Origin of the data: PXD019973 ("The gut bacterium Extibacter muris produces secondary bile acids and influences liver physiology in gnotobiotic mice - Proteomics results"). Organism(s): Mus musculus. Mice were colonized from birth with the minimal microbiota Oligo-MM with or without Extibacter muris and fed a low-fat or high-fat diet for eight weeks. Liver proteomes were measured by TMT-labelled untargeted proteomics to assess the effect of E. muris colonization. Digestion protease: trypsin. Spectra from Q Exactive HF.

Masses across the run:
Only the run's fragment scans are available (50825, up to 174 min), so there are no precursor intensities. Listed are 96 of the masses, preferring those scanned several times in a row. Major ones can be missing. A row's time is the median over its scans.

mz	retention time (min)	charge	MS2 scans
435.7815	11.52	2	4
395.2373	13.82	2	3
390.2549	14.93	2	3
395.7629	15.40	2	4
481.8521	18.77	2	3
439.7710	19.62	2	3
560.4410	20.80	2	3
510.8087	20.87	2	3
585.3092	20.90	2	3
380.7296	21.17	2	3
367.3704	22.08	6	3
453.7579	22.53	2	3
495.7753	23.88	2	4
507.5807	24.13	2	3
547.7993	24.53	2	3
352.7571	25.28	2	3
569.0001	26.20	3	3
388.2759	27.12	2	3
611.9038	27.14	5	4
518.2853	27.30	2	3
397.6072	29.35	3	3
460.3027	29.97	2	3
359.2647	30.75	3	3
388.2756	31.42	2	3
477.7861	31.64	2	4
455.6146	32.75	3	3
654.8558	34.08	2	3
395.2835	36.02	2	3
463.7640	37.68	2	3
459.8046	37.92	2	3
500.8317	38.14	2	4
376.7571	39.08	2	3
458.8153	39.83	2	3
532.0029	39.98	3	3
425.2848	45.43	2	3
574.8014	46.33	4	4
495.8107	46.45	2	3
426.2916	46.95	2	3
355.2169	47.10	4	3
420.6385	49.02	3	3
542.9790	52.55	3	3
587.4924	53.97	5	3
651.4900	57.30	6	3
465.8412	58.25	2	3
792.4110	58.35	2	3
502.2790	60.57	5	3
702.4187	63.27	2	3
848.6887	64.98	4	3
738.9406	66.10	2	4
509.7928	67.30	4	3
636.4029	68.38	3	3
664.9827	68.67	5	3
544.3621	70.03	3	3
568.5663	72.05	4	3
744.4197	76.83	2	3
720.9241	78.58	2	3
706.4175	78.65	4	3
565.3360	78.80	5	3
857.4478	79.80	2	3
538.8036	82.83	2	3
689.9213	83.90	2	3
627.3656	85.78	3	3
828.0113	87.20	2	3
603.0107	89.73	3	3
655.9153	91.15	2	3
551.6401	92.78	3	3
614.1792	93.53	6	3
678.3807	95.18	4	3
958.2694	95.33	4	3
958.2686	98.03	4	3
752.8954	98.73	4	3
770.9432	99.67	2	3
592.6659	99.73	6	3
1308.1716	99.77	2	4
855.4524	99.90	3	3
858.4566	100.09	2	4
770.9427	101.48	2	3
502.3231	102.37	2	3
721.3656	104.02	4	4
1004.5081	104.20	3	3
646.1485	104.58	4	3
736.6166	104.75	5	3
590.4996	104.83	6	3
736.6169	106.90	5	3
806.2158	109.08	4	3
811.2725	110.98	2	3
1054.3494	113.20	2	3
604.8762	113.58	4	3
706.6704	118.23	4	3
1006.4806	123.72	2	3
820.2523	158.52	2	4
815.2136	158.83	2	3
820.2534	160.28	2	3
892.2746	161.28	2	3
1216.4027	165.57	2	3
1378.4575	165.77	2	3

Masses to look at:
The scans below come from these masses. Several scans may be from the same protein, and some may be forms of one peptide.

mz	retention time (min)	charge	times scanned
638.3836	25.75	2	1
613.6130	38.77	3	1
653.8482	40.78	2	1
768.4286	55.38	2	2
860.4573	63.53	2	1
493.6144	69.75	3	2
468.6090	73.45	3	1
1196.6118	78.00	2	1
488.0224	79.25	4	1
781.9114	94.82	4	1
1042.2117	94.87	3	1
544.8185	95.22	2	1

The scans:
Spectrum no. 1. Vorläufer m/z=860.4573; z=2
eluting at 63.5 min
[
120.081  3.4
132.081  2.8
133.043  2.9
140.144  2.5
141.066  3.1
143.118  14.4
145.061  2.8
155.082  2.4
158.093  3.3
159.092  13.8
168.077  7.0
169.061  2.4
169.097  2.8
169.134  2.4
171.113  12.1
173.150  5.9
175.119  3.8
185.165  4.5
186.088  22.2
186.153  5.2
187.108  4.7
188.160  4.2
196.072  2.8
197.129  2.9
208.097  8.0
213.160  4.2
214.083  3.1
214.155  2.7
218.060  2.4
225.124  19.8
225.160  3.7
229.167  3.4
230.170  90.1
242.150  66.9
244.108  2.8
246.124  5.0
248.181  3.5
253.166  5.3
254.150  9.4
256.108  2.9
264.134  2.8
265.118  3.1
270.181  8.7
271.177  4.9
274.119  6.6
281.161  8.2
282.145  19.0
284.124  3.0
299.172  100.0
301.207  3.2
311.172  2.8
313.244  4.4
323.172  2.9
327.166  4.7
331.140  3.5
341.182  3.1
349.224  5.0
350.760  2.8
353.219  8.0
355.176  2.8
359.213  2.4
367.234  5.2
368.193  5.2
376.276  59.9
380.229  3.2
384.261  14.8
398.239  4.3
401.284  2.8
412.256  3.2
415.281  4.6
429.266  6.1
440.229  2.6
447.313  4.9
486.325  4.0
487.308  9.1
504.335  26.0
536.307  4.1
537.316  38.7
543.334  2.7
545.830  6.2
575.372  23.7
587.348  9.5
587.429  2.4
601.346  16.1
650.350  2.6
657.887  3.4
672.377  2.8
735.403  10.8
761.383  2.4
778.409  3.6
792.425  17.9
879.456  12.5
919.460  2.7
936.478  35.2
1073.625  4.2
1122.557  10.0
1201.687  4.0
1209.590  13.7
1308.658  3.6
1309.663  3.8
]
Interpreted peaks: 299.172: b3, 230.170: intact tag, 242.150: b2, 376.276: y1, 936.478: y7, 504.335: y2, 575.372: y3, 186.088: int. QG, 225.124: b2-NH3, 282.145: b3-NH3, 792.425: y5, 384.261: a4, 143.118: int. GI-CO, 159.092: immonium W, 1209.590: y9, 879.456: y6, 171.113: int. GI, 735.403: y4, 1122.557: y8, 487.308: y2-NH3, 270.181: int. GIV, 281.161: b3-H2O, 274.119: int. SW, 246.124: int. SW-CO, 271.177: a3, 187.108: int. VS, 185.165: int. IV-CO, 398.239: int. QGIV, 213.160: int. IV, 486.325: y2-H2O, 1309.663: y10 isotope, 1308.658: y10, 331.140: int. SWG, 158.093: int. QG-CO, 412.256: b4, 133.043: immonium C(cam), 256.108: int. SW-H2O, 145.061: int. GS, 169.097: int. VS-H2O, 244.108: int. WG, 919.460: y7-NH3, 214.155: a2, 218.060: int. GC[+57.0215]
Matches:
1. LQGIVSWGSGC[+57.0215]AQK[+229.1629] 0.99
Source protein: Serine protease 1 (PRSS1, P00760, Bos taurus), a common contaminant

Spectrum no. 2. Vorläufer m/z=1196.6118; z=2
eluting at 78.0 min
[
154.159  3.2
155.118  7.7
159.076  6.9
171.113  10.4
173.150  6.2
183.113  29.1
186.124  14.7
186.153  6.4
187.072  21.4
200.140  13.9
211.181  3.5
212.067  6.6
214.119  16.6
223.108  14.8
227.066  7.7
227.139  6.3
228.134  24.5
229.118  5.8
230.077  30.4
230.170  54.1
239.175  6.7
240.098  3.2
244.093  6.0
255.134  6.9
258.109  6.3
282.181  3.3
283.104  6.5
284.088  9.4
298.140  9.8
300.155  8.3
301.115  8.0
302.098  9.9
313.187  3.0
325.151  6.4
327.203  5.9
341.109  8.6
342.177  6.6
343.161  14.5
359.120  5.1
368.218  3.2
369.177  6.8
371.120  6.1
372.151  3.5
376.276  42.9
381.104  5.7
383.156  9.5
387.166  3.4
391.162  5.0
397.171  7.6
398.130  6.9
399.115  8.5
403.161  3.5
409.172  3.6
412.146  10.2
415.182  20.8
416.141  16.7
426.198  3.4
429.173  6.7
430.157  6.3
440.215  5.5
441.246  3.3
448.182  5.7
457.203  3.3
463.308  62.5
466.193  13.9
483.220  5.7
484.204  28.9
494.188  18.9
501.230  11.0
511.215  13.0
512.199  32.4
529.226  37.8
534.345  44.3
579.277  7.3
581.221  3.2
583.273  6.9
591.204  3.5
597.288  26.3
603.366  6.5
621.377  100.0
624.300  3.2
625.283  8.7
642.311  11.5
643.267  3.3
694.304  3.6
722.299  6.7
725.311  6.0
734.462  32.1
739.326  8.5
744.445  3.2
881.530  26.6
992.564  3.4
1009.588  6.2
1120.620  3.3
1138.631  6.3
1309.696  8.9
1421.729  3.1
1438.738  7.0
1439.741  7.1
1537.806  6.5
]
Interpreted peaks: 621.377: y4, 463.308: y2, 230.170: intact tag, 534.345: y3, 376.276: y1, 529.226: b5, 512.199: b5-NH3, 734.462: y5, 230.077: int. DN, 881.530: y6, 228.134: int. NI, 187.072: int. GE, 415.182: b4, 416.141: int. GEDN, 214.119: int. NV, 186.124: int. NV-CO, 343.161: int. DNI, 200.140: int. NI-CO, 511.215: b5-H2O, 642.311: b6, 501.230: a5, 171.113: b2, 302.098: int. GED, 284.088: int. GED-H2O, 1309.696: y10, 625.283: b6-NH3, 341.109: int. EDN-H2O, 739.326: b7-NH3, 300.155: b3, 301.115: int. EGN, 397.171: b4-H2O, 1439.741: y11 isotope, 1438.738: y11, 159.076: int. SA, 429.173: int. GNEQ, 342.177: int. NIN, 603.366: y4-H2O, 283.104: int. EGN-H2O, 1537.806: y12, 430.157: int. EGNE, 258.109: int. EQ, 1138.631: y8, 1009.588: y7, 244.093: int. NE, 327.203: int. INV, 229.118: int. VE, 359.120: int. EDN, 372.151: int. NEQ, 992.564: y7-NH3, 1120.620: y8-H2O, 457.203: int. DNIN, 441.246: int. NINV, 240.098: int. EQ-H2O, 624.300: b6-H2O, 313.187: int. NVV
Matches:
1. LGEDNINVVEGNEQFISASK[+229.1629] 0.99
Source protein: Serine protease 1 (PRSS1, P00760, Bos taurus), a common contaminant

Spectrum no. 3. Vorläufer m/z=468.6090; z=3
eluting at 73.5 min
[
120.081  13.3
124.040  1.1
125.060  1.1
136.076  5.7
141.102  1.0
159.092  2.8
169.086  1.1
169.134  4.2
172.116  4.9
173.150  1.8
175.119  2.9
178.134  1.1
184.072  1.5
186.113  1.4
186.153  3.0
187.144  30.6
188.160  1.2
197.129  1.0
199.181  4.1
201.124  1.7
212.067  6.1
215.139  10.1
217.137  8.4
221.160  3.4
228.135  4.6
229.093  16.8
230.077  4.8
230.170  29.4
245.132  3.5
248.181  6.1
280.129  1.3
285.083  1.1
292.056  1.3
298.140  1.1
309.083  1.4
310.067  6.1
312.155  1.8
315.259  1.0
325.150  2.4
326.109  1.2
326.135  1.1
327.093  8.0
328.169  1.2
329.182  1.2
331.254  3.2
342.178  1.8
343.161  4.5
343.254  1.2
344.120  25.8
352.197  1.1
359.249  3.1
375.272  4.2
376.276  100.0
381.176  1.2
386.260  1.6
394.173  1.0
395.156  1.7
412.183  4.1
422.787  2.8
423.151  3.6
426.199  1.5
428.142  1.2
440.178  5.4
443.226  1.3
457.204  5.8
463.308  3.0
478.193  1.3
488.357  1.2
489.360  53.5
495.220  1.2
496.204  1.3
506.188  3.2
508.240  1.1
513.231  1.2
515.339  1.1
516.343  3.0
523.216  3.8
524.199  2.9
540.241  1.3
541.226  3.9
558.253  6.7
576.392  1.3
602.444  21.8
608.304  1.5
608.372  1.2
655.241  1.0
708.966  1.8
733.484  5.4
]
Interpreted peaks: 376.276: y1, 489.360: y2, 187.144: a2, 230.170: intact tag, 344.120: int. NND, 602.444: y3, 229.093: int. NN, 215.139: b2, 217.137: int. IM-CO, 558.253: b5, 457.204: int. LNND, 733.484: y4, 230.077: int. ND, 228.135: int. LN, 343.161: int. NDI, 541.226: b5-NH3, 245.132: int. IM, 359.249: y1-NH3, 312.155: b3-NH3, 342.178: int. LNN, 426.199: b4-NH3, 443.226: b4, 540.241: b5-H2O, 329.182: b3, 197.129: b2-H2O
Matches:
1. TLNNDIMLIK[+229.1629] 0.85
2. TLNNDIMLLK[+229.1629] 0.15
The sequence fits with Ile and with Leu.
Source protein: Serine protease 1 (PRSS1, P00760, Bos taurus) (or a close relative), a common contaminant

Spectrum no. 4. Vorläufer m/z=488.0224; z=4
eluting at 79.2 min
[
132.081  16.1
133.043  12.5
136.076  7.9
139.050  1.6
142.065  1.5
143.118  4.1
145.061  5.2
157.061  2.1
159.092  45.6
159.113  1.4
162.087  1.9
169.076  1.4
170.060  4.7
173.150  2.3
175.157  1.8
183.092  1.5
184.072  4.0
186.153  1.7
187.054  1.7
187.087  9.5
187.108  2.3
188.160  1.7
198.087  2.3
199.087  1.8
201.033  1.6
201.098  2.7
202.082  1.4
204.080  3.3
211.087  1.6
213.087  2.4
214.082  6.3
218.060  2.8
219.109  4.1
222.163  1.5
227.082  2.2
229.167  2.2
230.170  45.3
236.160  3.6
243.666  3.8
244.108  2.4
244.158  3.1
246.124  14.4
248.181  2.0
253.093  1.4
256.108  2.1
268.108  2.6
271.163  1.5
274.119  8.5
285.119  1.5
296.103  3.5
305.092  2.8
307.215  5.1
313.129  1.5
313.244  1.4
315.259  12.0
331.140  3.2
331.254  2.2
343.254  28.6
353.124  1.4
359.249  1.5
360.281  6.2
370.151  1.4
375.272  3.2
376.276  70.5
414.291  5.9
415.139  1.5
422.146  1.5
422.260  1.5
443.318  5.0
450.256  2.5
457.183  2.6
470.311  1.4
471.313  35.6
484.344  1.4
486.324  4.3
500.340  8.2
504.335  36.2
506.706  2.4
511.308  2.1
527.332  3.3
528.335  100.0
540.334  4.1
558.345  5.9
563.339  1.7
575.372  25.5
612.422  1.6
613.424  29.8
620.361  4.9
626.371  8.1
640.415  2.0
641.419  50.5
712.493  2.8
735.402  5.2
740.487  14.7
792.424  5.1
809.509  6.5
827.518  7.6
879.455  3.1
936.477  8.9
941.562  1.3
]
Against scan 1, the neutral mass is about 229.16 Da heavier. Shared peaks include that scan's y1, y2, y3, y4, y5, y6 and y7. Shifted by that mass: scan 1's b2 to 471.313, b3 to 528.335, b4 to 641.419.
Interpreted peaks: 528.335: b3, 376.276: y1, 641.419: b4, 159.092: immonium W, 230.170: intact tag, 504.335: y2, 471.313: b2, 613.424: a4, 343.254: b1, 575.372: y3, 740.487: b5, 246.124: int. SW-CO, 133.043: immonium C(cam), 315.259: a1, 936.477: y7, 274.119: int. SW, 500.340: a3, 827.518: b6, 809.509: b6-H2O, 558.345: y3-NH3, 145.061: int. GS, 735.402: y4, 792.424: y5, 443.318: a2, 486.324: y2-H2O, 184.072: int. GSG-H2O, 331.140: int. SWG, 244.158: y2-NH3(2+), 879.455: y6, 712.493: a5, 218.060: int. GC[+57.0215], 305.092: int. SGC[+57.0215], 244.108: int. WG, 187.108: int. VS, 256.108: int. SW-H2O, 511.308: b3-NH3, 359.249: y1-NH3, 313.129: int. SWG-H2O, 159.113: int. VS-CO, 202.082: int. GSG
Matches:
1. [+229.1629]-LQGIVSWGSGC[+57.0215]AQK[+229.1629] 0.99
Source protein: Serine protease 1 (PRSS1, P00760, Bos taurus), a common contaminant

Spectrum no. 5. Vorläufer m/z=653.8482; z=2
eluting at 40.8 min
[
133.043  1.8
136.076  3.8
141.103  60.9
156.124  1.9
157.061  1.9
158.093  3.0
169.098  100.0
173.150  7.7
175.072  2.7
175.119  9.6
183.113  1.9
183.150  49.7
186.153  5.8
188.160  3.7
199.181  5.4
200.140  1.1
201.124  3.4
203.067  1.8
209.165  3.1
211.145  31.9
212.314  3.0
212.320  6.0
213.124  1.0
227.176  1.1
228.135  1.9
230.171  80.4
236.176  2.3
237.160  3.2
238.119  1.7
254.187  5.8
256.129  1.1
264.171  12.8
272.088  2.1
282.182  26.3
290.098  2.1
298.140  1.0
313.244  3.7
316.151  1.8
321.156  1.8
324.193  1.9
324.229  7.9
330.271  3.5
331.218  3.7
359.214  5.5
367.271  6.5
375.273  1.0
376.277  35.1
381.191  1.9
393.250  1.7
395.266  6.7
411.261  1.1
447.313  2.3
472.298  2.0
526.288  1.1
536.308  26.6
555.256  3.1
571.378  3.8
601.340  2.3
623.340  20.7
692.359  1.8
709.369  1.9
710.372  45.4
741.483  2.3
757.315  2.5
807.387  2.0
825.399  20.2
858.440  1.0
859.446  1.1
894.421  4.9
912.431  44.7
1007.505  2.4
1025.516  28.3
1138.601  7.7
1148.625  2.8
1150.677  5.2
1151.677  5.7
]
Interpreted peaks: 169.098: b2, 230.171: intact tag, 141.103: a2, 183.150: int. PI-CO, 710.372: y4, 912.431: y6, 376.277: y1, 211.145: int. PI, 1025.516: y7, 536.308: y2, 282.182: b3, 623.340: y3, 825.399: y5, 264.171: b3-H2O, 324.229: int. PIL, 1138.601: y8, 395.266: b4, 367.271: a4, 254.187: a3, 199.181: int. IL-CO, 894.421: y6-H2O, 201.124: int. LS, 175.072: int. SS, 1007.505: y7-H2O, 272.088: int. SDS-H2O, 290.098: int. SDS, 807.387: y5-H2O, 183.113: int. LS-H2O, 157.061: int. SS-H2O, 203.067: int. SD, 692.359: y4-H2O, 133.043: immonium C(cam), 316.151: int. LSD, 526.288: int. PILSD, 411.261: int. PILS, 227.176: int. IL, 298.140: int. LSD-H2O
Matches:
1. APILSDSSC[+57.0215]K[+229.1629] 0.99
Source protein: Serine protease 1 (PRSS1, P00760, Bos taurus), a common contaminant

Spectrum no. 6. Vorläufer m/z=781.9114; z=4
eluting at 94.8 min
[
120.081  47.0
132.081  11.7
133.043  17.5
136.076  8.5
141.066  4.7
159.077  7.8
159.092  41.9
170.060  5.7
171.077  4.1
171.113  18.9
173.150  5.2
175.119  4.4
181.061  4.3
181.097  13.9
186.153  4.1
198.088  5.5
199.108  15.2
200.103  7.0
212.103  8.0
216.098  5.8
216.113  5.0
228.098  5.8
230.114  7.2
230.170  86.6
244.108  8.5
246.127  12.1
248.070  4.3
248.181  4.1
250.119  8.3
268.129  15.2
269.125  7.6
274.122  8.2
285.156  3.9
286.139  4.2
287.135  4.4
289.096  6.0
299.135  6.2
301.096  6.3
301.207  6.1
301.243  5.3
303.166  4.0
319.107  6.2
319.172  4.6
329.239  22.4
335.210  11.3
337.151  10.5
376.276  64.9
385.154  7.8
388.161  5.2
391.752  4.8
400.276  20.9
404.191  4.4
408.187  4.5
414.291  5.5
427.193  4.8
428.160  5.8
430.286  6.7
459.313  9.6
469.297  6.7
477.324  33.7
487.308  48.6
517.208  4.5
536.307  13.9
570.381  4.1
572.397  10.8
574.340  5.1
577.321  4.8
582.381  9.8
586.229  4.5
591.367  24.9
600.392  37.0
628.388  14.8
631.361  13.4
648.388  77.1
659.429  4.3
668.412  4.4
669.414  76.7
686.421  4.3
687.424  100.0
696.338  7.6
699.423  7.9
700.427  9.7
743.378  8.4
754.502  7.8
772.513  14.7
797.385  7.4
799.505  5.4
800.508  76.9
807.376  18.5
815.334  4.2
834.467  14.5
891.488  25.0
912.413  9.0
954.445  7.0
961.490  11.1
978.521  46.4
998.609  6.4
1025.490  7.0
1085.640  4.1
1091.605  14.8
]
Interpreted peaks: 687.424: b5, 230.170: intact tag, 648.388: y4, 800.508: b6, 669.414: b5-H2O, 376.276: y1, 487.308: b3, 978.521: y7, 159.092: immonium W, 600.392: b4, 477.324: y2, 891.488: y6, 591.367: y3, 329.239: b1, 400.276: b2, 171.113: int. PT-CO, 133.043: immonium C(cam), 199.108: int. PT, 268.129: int. PTS-H2O, 1091.605: y8, 772.513: a6, 834.467: y5, 181.097: int. PT-H2O, 631.361: y4-NH3, 246.127: int. C[+57.0215]L-CO, 961.490: y7-NH3, 572.397: a4, 582.381: b4-H2O, 459.313: a3, 244.108: int. GW, 274.122: int. C[+57.0215]L, 212.103: int. TQ-H2O, 159.077: int. AS, 269.125: int. GTQ-H2O, 230.114: int. TQ, 469.297: b3-H2O, 998.609: b8, 301.096: int. SC[+57.0215]A-H2O, 319.107: int. SC[+57.0215]A, 289.096: int. QC[+57.0215], 216.098: int. NT, 198.088: int. NT-H2O, 301.243: a1, 388.161: int. SGWG, 574.340: y3-NH3, 216.113: int. GW-CO, 141.066: int. AS-H2O, 517.208: int. PTSC[+57.0215]A, 287.135: int. GTQ, 659.429: a5, 248.070: int. SC[+57.0215], 286.139: int. PTS, 1085.640: b9
Matches:
1. [+229.1629]-VASISLPTSC[+57.0215]ASAGTQC[+57.0215]LISGWGNTK[+229.1629] 0.99
Source protein: Serine protease 1 (PRSS1, P00760, Bos taurus), a common contaminant

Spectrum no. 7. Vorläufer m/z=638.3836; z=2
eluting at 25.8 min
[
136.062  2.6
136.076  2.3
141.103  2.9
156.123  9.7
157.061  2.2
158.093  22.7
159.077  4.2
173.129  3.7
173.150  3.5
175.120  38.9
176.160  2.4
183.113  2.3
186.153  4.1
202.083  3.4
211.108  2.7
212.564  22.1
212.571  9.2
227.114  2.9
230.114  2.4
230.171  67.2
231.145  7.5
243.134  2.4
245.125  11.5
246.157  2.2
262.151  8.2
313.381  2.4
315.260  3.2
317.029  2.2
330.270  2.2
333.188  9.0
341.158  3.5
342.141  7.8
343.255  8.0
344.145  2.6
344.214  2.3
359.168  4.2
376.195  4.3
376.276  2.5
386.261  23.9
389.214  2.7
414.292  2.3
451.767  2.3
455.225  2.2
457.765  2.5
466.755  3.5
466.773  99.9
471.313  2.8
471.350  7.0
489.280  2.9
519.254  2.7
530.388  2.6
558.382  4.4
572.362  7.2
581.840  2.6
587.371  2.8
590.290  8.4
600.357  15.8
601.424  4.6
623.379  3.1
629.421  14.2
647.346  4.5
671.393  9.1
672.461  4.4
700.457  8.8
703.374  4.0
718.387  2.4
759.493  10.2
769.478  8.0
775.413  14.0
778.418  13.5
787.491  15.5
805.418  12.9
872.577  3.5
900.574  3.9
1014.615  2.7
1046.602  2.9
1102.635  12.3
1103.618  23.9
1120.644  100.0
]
Interpreted peaks: 230.171: intact tag, 175.120: y1, 158.093: y1-NH3, 787.491: b6, 629.421: b4, 805.418: y8, 245.125: y2-NH3, 759.493: a6, 700.457: b5, 262.151: y2, 769.478: b6-H2O, 471.350: b2, 601.424: a4, 647.346: y6, 672.461: a5, 558.382: b3, 376.195: y3, 359.168: y3-NH3, 900.574: b7, 872.577: a7, 489.280: y4, 587.371: int. K[+229.1629]SAA, 1014.615: b8, 581.840: y9(2+), 530.388: a3, 718.387: y7, 230.114: int. SAA
Matches:
1. LK[+229.1629]SAASLNSR 0.99
Source protein: Serine protease 1 (PRSS1, P00760, Bos taurus), a common contaminant

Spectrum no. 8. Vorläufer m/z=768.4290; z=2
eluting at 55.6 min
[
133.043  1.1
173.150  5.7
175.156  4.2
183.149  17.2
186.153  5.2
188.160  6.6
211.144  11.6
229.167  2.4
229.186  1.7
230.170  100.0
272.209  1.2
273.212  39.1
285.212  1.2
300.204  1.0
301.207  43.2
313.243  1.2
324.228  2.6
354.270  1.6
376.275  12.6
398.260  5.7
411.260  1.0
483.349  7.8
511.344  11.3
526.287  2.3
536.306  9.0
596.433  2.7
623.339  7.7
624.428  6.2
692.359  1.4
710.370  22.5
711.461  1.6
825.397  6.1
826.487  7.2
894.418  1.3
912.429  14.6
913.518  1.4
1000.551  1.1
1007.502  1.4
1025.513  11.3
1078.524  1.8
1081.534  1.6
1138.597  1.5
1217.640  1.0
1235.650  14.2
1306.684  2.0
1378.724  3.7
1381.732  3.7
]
Relative to scan 5, the neutral mass is about 229.16 Da heavier. Shared peaks include scan 5's y1, y2, y3, y4, y5, y6, y7 and y8. Moved by the same mass: that scan's b2 to 398.260, b3 to 511.344, b4 to 624.428.
Interpreted peaks: 230.170: intact tag, 301.207: b1, 273.212: a1, 710.370: y4, 183.149: int. PI-CO, 912.429: y6, 1235.650: y9, 376.275: y1, 211.144: int. PI, 1025.513: y7, 511.344: b3, 536.306: y2, 483.349: a3, 623.339: y3, 826.487: b6, 624.428: b4, 825.397: y5, 398.260: b2, 596.433: a4, 324.228: int. PIL, 526.287: int. PILSD, 711.461: b5, 1138.597: y8, 913.518: b7, 692.359: y4-H2O, 1007.502: y7-H2O, 894.418: y6-H2O, 133.043: immonium C(cam), 1000.551: b8, 1217.640: y9-H2O, 411.260: int. PILS
Matches:
1. [+229.1629]-APILSDSSC[+57.0215]K[+229.1629] 0.99
Source protein: Serine protease 1 (PRSS1, P00760, Bos taurus), a common contaminant

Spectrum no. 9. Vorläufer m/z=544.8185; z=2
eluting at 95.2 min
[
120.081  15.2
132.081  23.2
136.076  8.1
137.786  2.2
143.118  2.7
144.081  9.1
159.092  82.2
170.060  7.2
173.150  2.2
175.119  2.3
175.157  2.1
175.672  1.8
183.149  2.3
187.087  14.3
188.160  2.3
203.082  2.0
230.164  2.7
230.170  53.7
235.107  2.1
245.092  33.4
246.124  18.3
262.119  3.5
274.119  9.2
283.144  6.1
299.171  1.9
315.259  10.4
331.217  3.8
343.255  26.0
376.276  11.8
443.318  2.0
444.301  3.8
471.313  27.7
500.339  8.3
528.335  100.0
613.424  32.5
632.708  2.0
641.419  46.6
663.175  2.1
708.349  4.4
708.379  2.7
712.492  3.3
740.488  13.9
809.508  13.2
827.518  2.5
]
Relative to scan 4, this peptide measures about 860.44 Da lighter. Shared peaks include scan 4's b1, b2, b3, b4, b5 and b6.
Interpreted peaks: 528.335: b3, 159.092: immonium W, 230.170: intact tag, 641.419: b4, 613.424: a4, 471.313: b2, 343.255: b1, 246.124: int. SW-CO, 740.488: b5, 809.508: b6-H2O, 315.259: a1, 274.119: int. SW, 500.339: a3, 262.119: y2, 712.492: a5, 827.518: b6, 443.318: a2, 299.171: int. QGI
Matches:
1. [+229.1629]-LQGIVSWG 0.85
2. [+229.1629]-LQGLVSWG 0.05
3. [+229.1629]-IQGIVSWG 0.05
The sequence fits with Ile and with Leu.
Source protein: Serine protease 1 (PRSS1, P00760, Bos taurus) (or a close relative), a common contaminant

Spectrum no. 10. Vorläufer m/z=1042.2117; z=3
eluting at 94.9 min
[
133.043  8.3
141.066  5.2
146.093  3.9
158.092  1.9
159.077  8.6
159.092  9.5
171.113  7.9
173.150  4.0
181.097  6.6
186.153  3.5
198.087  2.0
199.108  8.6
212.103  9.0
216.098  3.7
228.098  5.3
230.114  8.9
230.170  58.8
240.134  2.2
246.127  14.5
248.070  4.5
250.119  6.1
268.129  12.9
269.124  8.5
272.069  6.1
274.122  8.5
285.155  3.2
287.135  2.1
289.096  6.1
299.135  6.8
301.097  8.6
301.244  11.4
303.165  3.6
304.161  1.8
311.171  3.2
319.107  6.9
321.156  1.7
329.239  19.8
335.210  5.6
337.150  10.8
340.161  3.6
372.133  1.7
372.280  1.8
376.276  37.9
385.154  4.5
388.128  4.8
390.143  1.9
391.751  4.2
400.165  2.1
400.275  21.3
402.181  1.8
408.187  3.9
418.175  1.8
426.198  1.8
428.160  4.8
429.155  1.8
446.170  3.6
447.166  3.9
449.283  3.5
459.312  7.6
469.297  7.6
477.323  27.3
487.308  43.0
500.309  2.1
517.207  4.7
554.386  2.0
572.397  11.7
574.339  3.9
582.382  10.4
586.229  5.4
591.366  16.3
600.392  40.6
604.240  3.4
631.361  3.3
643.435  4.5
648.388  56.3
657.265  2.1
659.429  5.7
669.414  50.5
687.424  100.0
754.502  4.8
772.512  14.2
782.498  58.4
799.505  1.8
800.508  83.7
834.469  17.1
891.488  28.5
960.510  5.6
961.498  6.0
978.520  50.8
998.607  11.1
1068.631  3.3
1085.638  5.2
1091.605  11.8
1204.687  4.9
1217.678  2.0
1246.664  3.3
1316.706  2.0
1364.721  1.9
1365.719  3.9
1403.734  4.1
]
Same neutral mass as scan 6, in a different charge state and at about the same time. The peaks in common include that scan's y1, y2, y3, y4, y5, y6, y7 and y8.
Interpreted peaks: 687.424: b5, 800.508: b6, 230.170: intact tag, 782.498: b6-H2O, 648.388: y4, 978.520: y7, 669.414: b5-H2O, 487.308: b3, 600.392: b4, 376.276: y1, 891.488: y6, 477.323: y2, 400.275: b2, 329.239: b1, 834.469: y5, 591.366: y3, 246.127: int. C[+57.0215]L-CO, 772.512: a6, 1091.605: y8, 572.397: a4, 301.244: a1, 998.607: b8, 582.382: b4-H2O, 159.092: immonium W, 212.103: int. TQ-H2O, 230.114: int. TQ, 301.097: int. SC[+57.0215]A-H2O, 199.108: int. PT, 159.077: int. AS, 274.122: int. C[+57.0215]L, 269.124: int. GTQ-H2O, 133.043: immonium C(cam), 171.113: int. PT-CO, 459.312: a3, 469.297: b3-H2O, 319.107: int. SC[+57.0215]A, 181.097: int. PT-H2O, 289.096: int. QC[+57.0215], 961.498: y7-NH3, 659.429: a5, 960.510: y7-H2O, 1085.638: b9, 141.066: int. AS-H2O, 1204.687: y9, 517.207: int. PTSC[+57.0215]A, 248.070: int. SC[+57.0215], 1403.734: b12, 447.166: int. GTQC[+57.0215], 574.339: y3-NH3, 216.098: int. NT, 446.170: int. PTSC[+57.0215], 604.240: int. PTSC[+57.0215]AS, 631.361: y4-NH3, 287.135: int. GTQ, 198.087: int. NT-H2O, 1316.706: b11, 390.143: int. TQC[+57.0215], 1364.721: y10, 372.280: a2, 402.181: int. QC[+57.0215]L, 372.133: int. TQC[+57.0215]-H2O
Matches:
1. [+229.1629]-VASISLPTSC[+57.0215]ASAGTQC[+57.0215]LISGWGNTK[+229.1629] 0.99
Source protein: Serine protease 1 (PRSS1, P00760, Bos taurus), a common contaminant

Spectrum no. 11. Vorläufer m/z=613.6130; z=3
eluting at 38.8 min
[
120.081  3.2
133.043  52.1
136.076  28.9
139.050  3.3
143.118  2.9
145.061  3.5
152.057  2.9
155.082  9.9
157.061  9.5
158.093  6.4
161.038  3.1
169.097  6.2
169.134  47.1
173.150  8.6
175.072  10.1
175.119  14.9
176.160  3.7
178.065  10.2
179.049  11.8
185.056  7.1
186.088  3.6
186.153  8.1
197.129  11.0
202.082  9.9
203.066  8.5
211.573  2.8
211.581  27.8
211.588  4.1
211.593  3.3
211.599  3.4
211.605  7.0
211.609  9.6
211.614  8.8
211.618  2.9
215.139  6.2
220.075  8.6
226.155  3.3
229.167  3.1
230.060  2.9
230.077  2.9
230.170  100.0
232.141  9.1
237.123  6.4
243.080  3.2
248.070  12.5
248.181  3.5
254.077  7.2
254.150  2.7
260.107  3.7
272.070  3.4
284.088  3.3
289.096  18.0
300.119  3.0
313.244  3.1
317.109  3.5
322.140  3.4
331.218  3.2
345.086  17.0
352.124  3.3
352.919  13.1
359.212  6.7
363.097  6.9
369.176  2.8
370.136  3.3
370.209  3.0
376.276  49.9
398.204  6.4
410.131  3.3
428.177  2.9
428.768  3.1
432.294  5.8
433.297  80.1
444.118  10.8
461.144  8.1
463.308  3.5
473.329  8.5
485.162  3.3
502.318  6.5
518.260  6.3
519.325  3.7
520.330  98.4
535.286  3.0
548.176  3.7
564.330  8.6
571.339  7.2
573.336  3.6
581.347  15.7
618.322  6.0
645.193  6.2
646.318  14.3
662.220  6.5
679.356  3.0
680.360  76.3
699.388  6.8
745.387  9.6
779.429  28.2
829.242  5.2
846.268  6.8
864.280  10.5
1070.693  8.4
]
Interpreted peaks: 230.170: intact tag, 520.330: y3, 433.297: y2, 680.360: y4, 133.043: immonium C(cam), 376.276: y1, 779.429: y5, 345.086: b3-H2O, 864.280: b9, 175.072: a2, 202.082: int. SGG, 203.066: b2, 461.144: int. C[+57.0215]QGD, 185.056: b2-H2O, 363.097: b3, 846.268: b9-H2O, 502.318: y3-H2O, 645.193: b6-H2O, 548.176: b5, 317.109: int. GDSG, 254.150: int. GPV
Matches:
1. DSC[+57.0215]QGDSGGPVVC[+57.0215]SGK[+229.1629] 0.99
Source protein: Serine protease 1 (PRSS1, P00760, Bos taurus), a common contaminant

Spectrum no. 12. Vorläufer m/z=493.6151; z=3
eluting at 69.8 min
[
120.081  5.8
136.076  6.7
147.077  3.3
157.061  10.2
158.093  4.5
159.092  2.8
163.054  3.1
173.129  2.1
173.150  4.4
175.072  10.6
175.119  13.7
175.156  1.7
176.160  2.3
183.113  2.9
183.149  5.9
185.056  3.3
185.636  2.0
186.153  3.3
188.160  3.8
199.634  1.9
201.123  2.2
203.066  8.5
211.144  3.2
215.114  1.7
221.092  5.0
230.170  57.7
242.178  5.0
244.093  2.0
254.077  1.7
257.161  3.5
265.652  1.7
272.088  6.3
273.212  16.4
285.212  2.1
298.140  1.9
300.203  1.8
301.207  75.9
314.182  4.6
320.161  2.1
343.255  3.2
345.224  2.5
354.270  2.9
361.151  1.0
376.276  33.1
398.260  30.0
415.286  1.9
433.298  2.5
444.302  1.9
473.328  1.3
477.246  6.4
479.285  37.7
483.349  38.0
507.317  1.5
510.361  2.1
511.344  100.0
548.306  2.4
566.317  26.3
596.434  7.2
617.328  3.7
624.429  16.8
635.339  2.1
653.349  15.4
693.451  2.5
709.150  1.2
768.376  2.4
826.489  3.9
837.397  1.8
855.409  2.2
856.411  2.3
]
Compared with scan 8, this peptide measures about 57.02 Da lighter. The peaks in common include scan 8's b1, b2, b3, b4, b6 and y1. Moved by the same mass: that scan's y2 to 479.285, y3 to 566.317, y4 to 653.349, y5 to 768.376, y6 to 855.409.
Interpreted peaks: 511.344: b3, 301.207: b1, 230.170: intact tag, 483.349: a3, 479.285: y2, 376.276: y1, 398.260: b2, 566.317: y3, 624.429: b4, 273.212: a1, 653.349: y4, 175.072: int. SS, 157.061: int. SS-H2O, 203.066: int. SD, 596.434: a4, 183.149: int. PI-CO, 826.489: b6, 185.056: int. SD-H2O, 147.077: int. SS-CO, 211.144: int. PI, 183.113: int. LS-H2O, 693.451: b5-H2O, 548.306: y3-H2O, 768.376: y5, 856.411: y6 isotope, 201.123: int. LS, 855.409: y6, 635.339: y4-H2O, 173.129: int. LS-CO, 837.397: y6-H2O
Matches:
1. [+229.1629]-APILSDSSCK[+229.1629] 0.99
Source protein: Serine protease 1 (PRSS1, P00760, Bos taurus), a common contaminant

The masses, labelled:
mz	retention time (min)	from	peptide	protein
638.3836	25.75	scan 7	LK[+229.1629]SAASLNSR	PRSS1 of Bos taurus, a contaminant
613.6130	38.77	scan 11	DSC[+57.0215]QGDSGGPVVC[+57.0215]SGK[+229.1629]	PRSS1 of Bos taurus, a contaminant
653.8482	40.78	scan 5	APILSDSSC[+57.0215]K[+229.1629]	PRSS1 of Bos taurus, a contaminant
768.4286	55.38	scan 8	[+229.1629]-APILSDSSC[+57.0215]K[+229.1629]	PRSS1 of Bos taurus, a contaminant
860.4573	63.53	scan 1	LQGIVSWGSGC[+57.0215]AQK[+229.1629]	PRSS1 of Bos taurus, a contaminant
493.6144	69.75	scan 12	[+229.1629]-APILSDSSCK[+229.1629]	PRSS1 of Bos taurus, a contaminant
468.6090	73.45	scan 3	TLNNDIMLIK[+229.1629]	PRSS1 of Bos taurus (or a close relative), a contaminant
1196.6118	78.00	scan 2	LGEDNINVVEGNEQFISASK[+229.1629]	PRSS1 of Bos taurus, a contaminant
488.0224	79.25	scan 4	[+229.1629]-LQGIVSWGSGC[+57.0215]AQK[+229.1629]	PRSS1 of Bos taurus, a contaminant
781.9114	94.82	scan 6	[+229.1629]-VASISLPTSC[+57.0215]ASAGTQC[+57.0215]LISGWGNTK[+229.1629]	PRSS1 of Bos taurus, a contaminant
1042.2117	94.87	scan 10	[+229.1629]-VASISLPTSC[+57.0215]ASAGTQC[+57.0215]LISGWGNTK[+229.1629]	PRSS1 of Bos taurus, a contaminant
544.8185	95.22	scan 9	[+229.1629]-LQGIVSWG	PRSS1 of Bos taurus (or a close relative), a contaminant

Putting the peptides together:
- Scans 1, 2, 3, 4, 5, 6, 7, 8, 9, 10, 11 and 12: 8 peptides of Serine protease 1 (PRSS1, P00760, Bos taurus), a common contaminant. These scans cover residues 73-92, 103-148, 163-172 and 194-223 of its 246 residues. 2 of the peptides could also come from a close relative.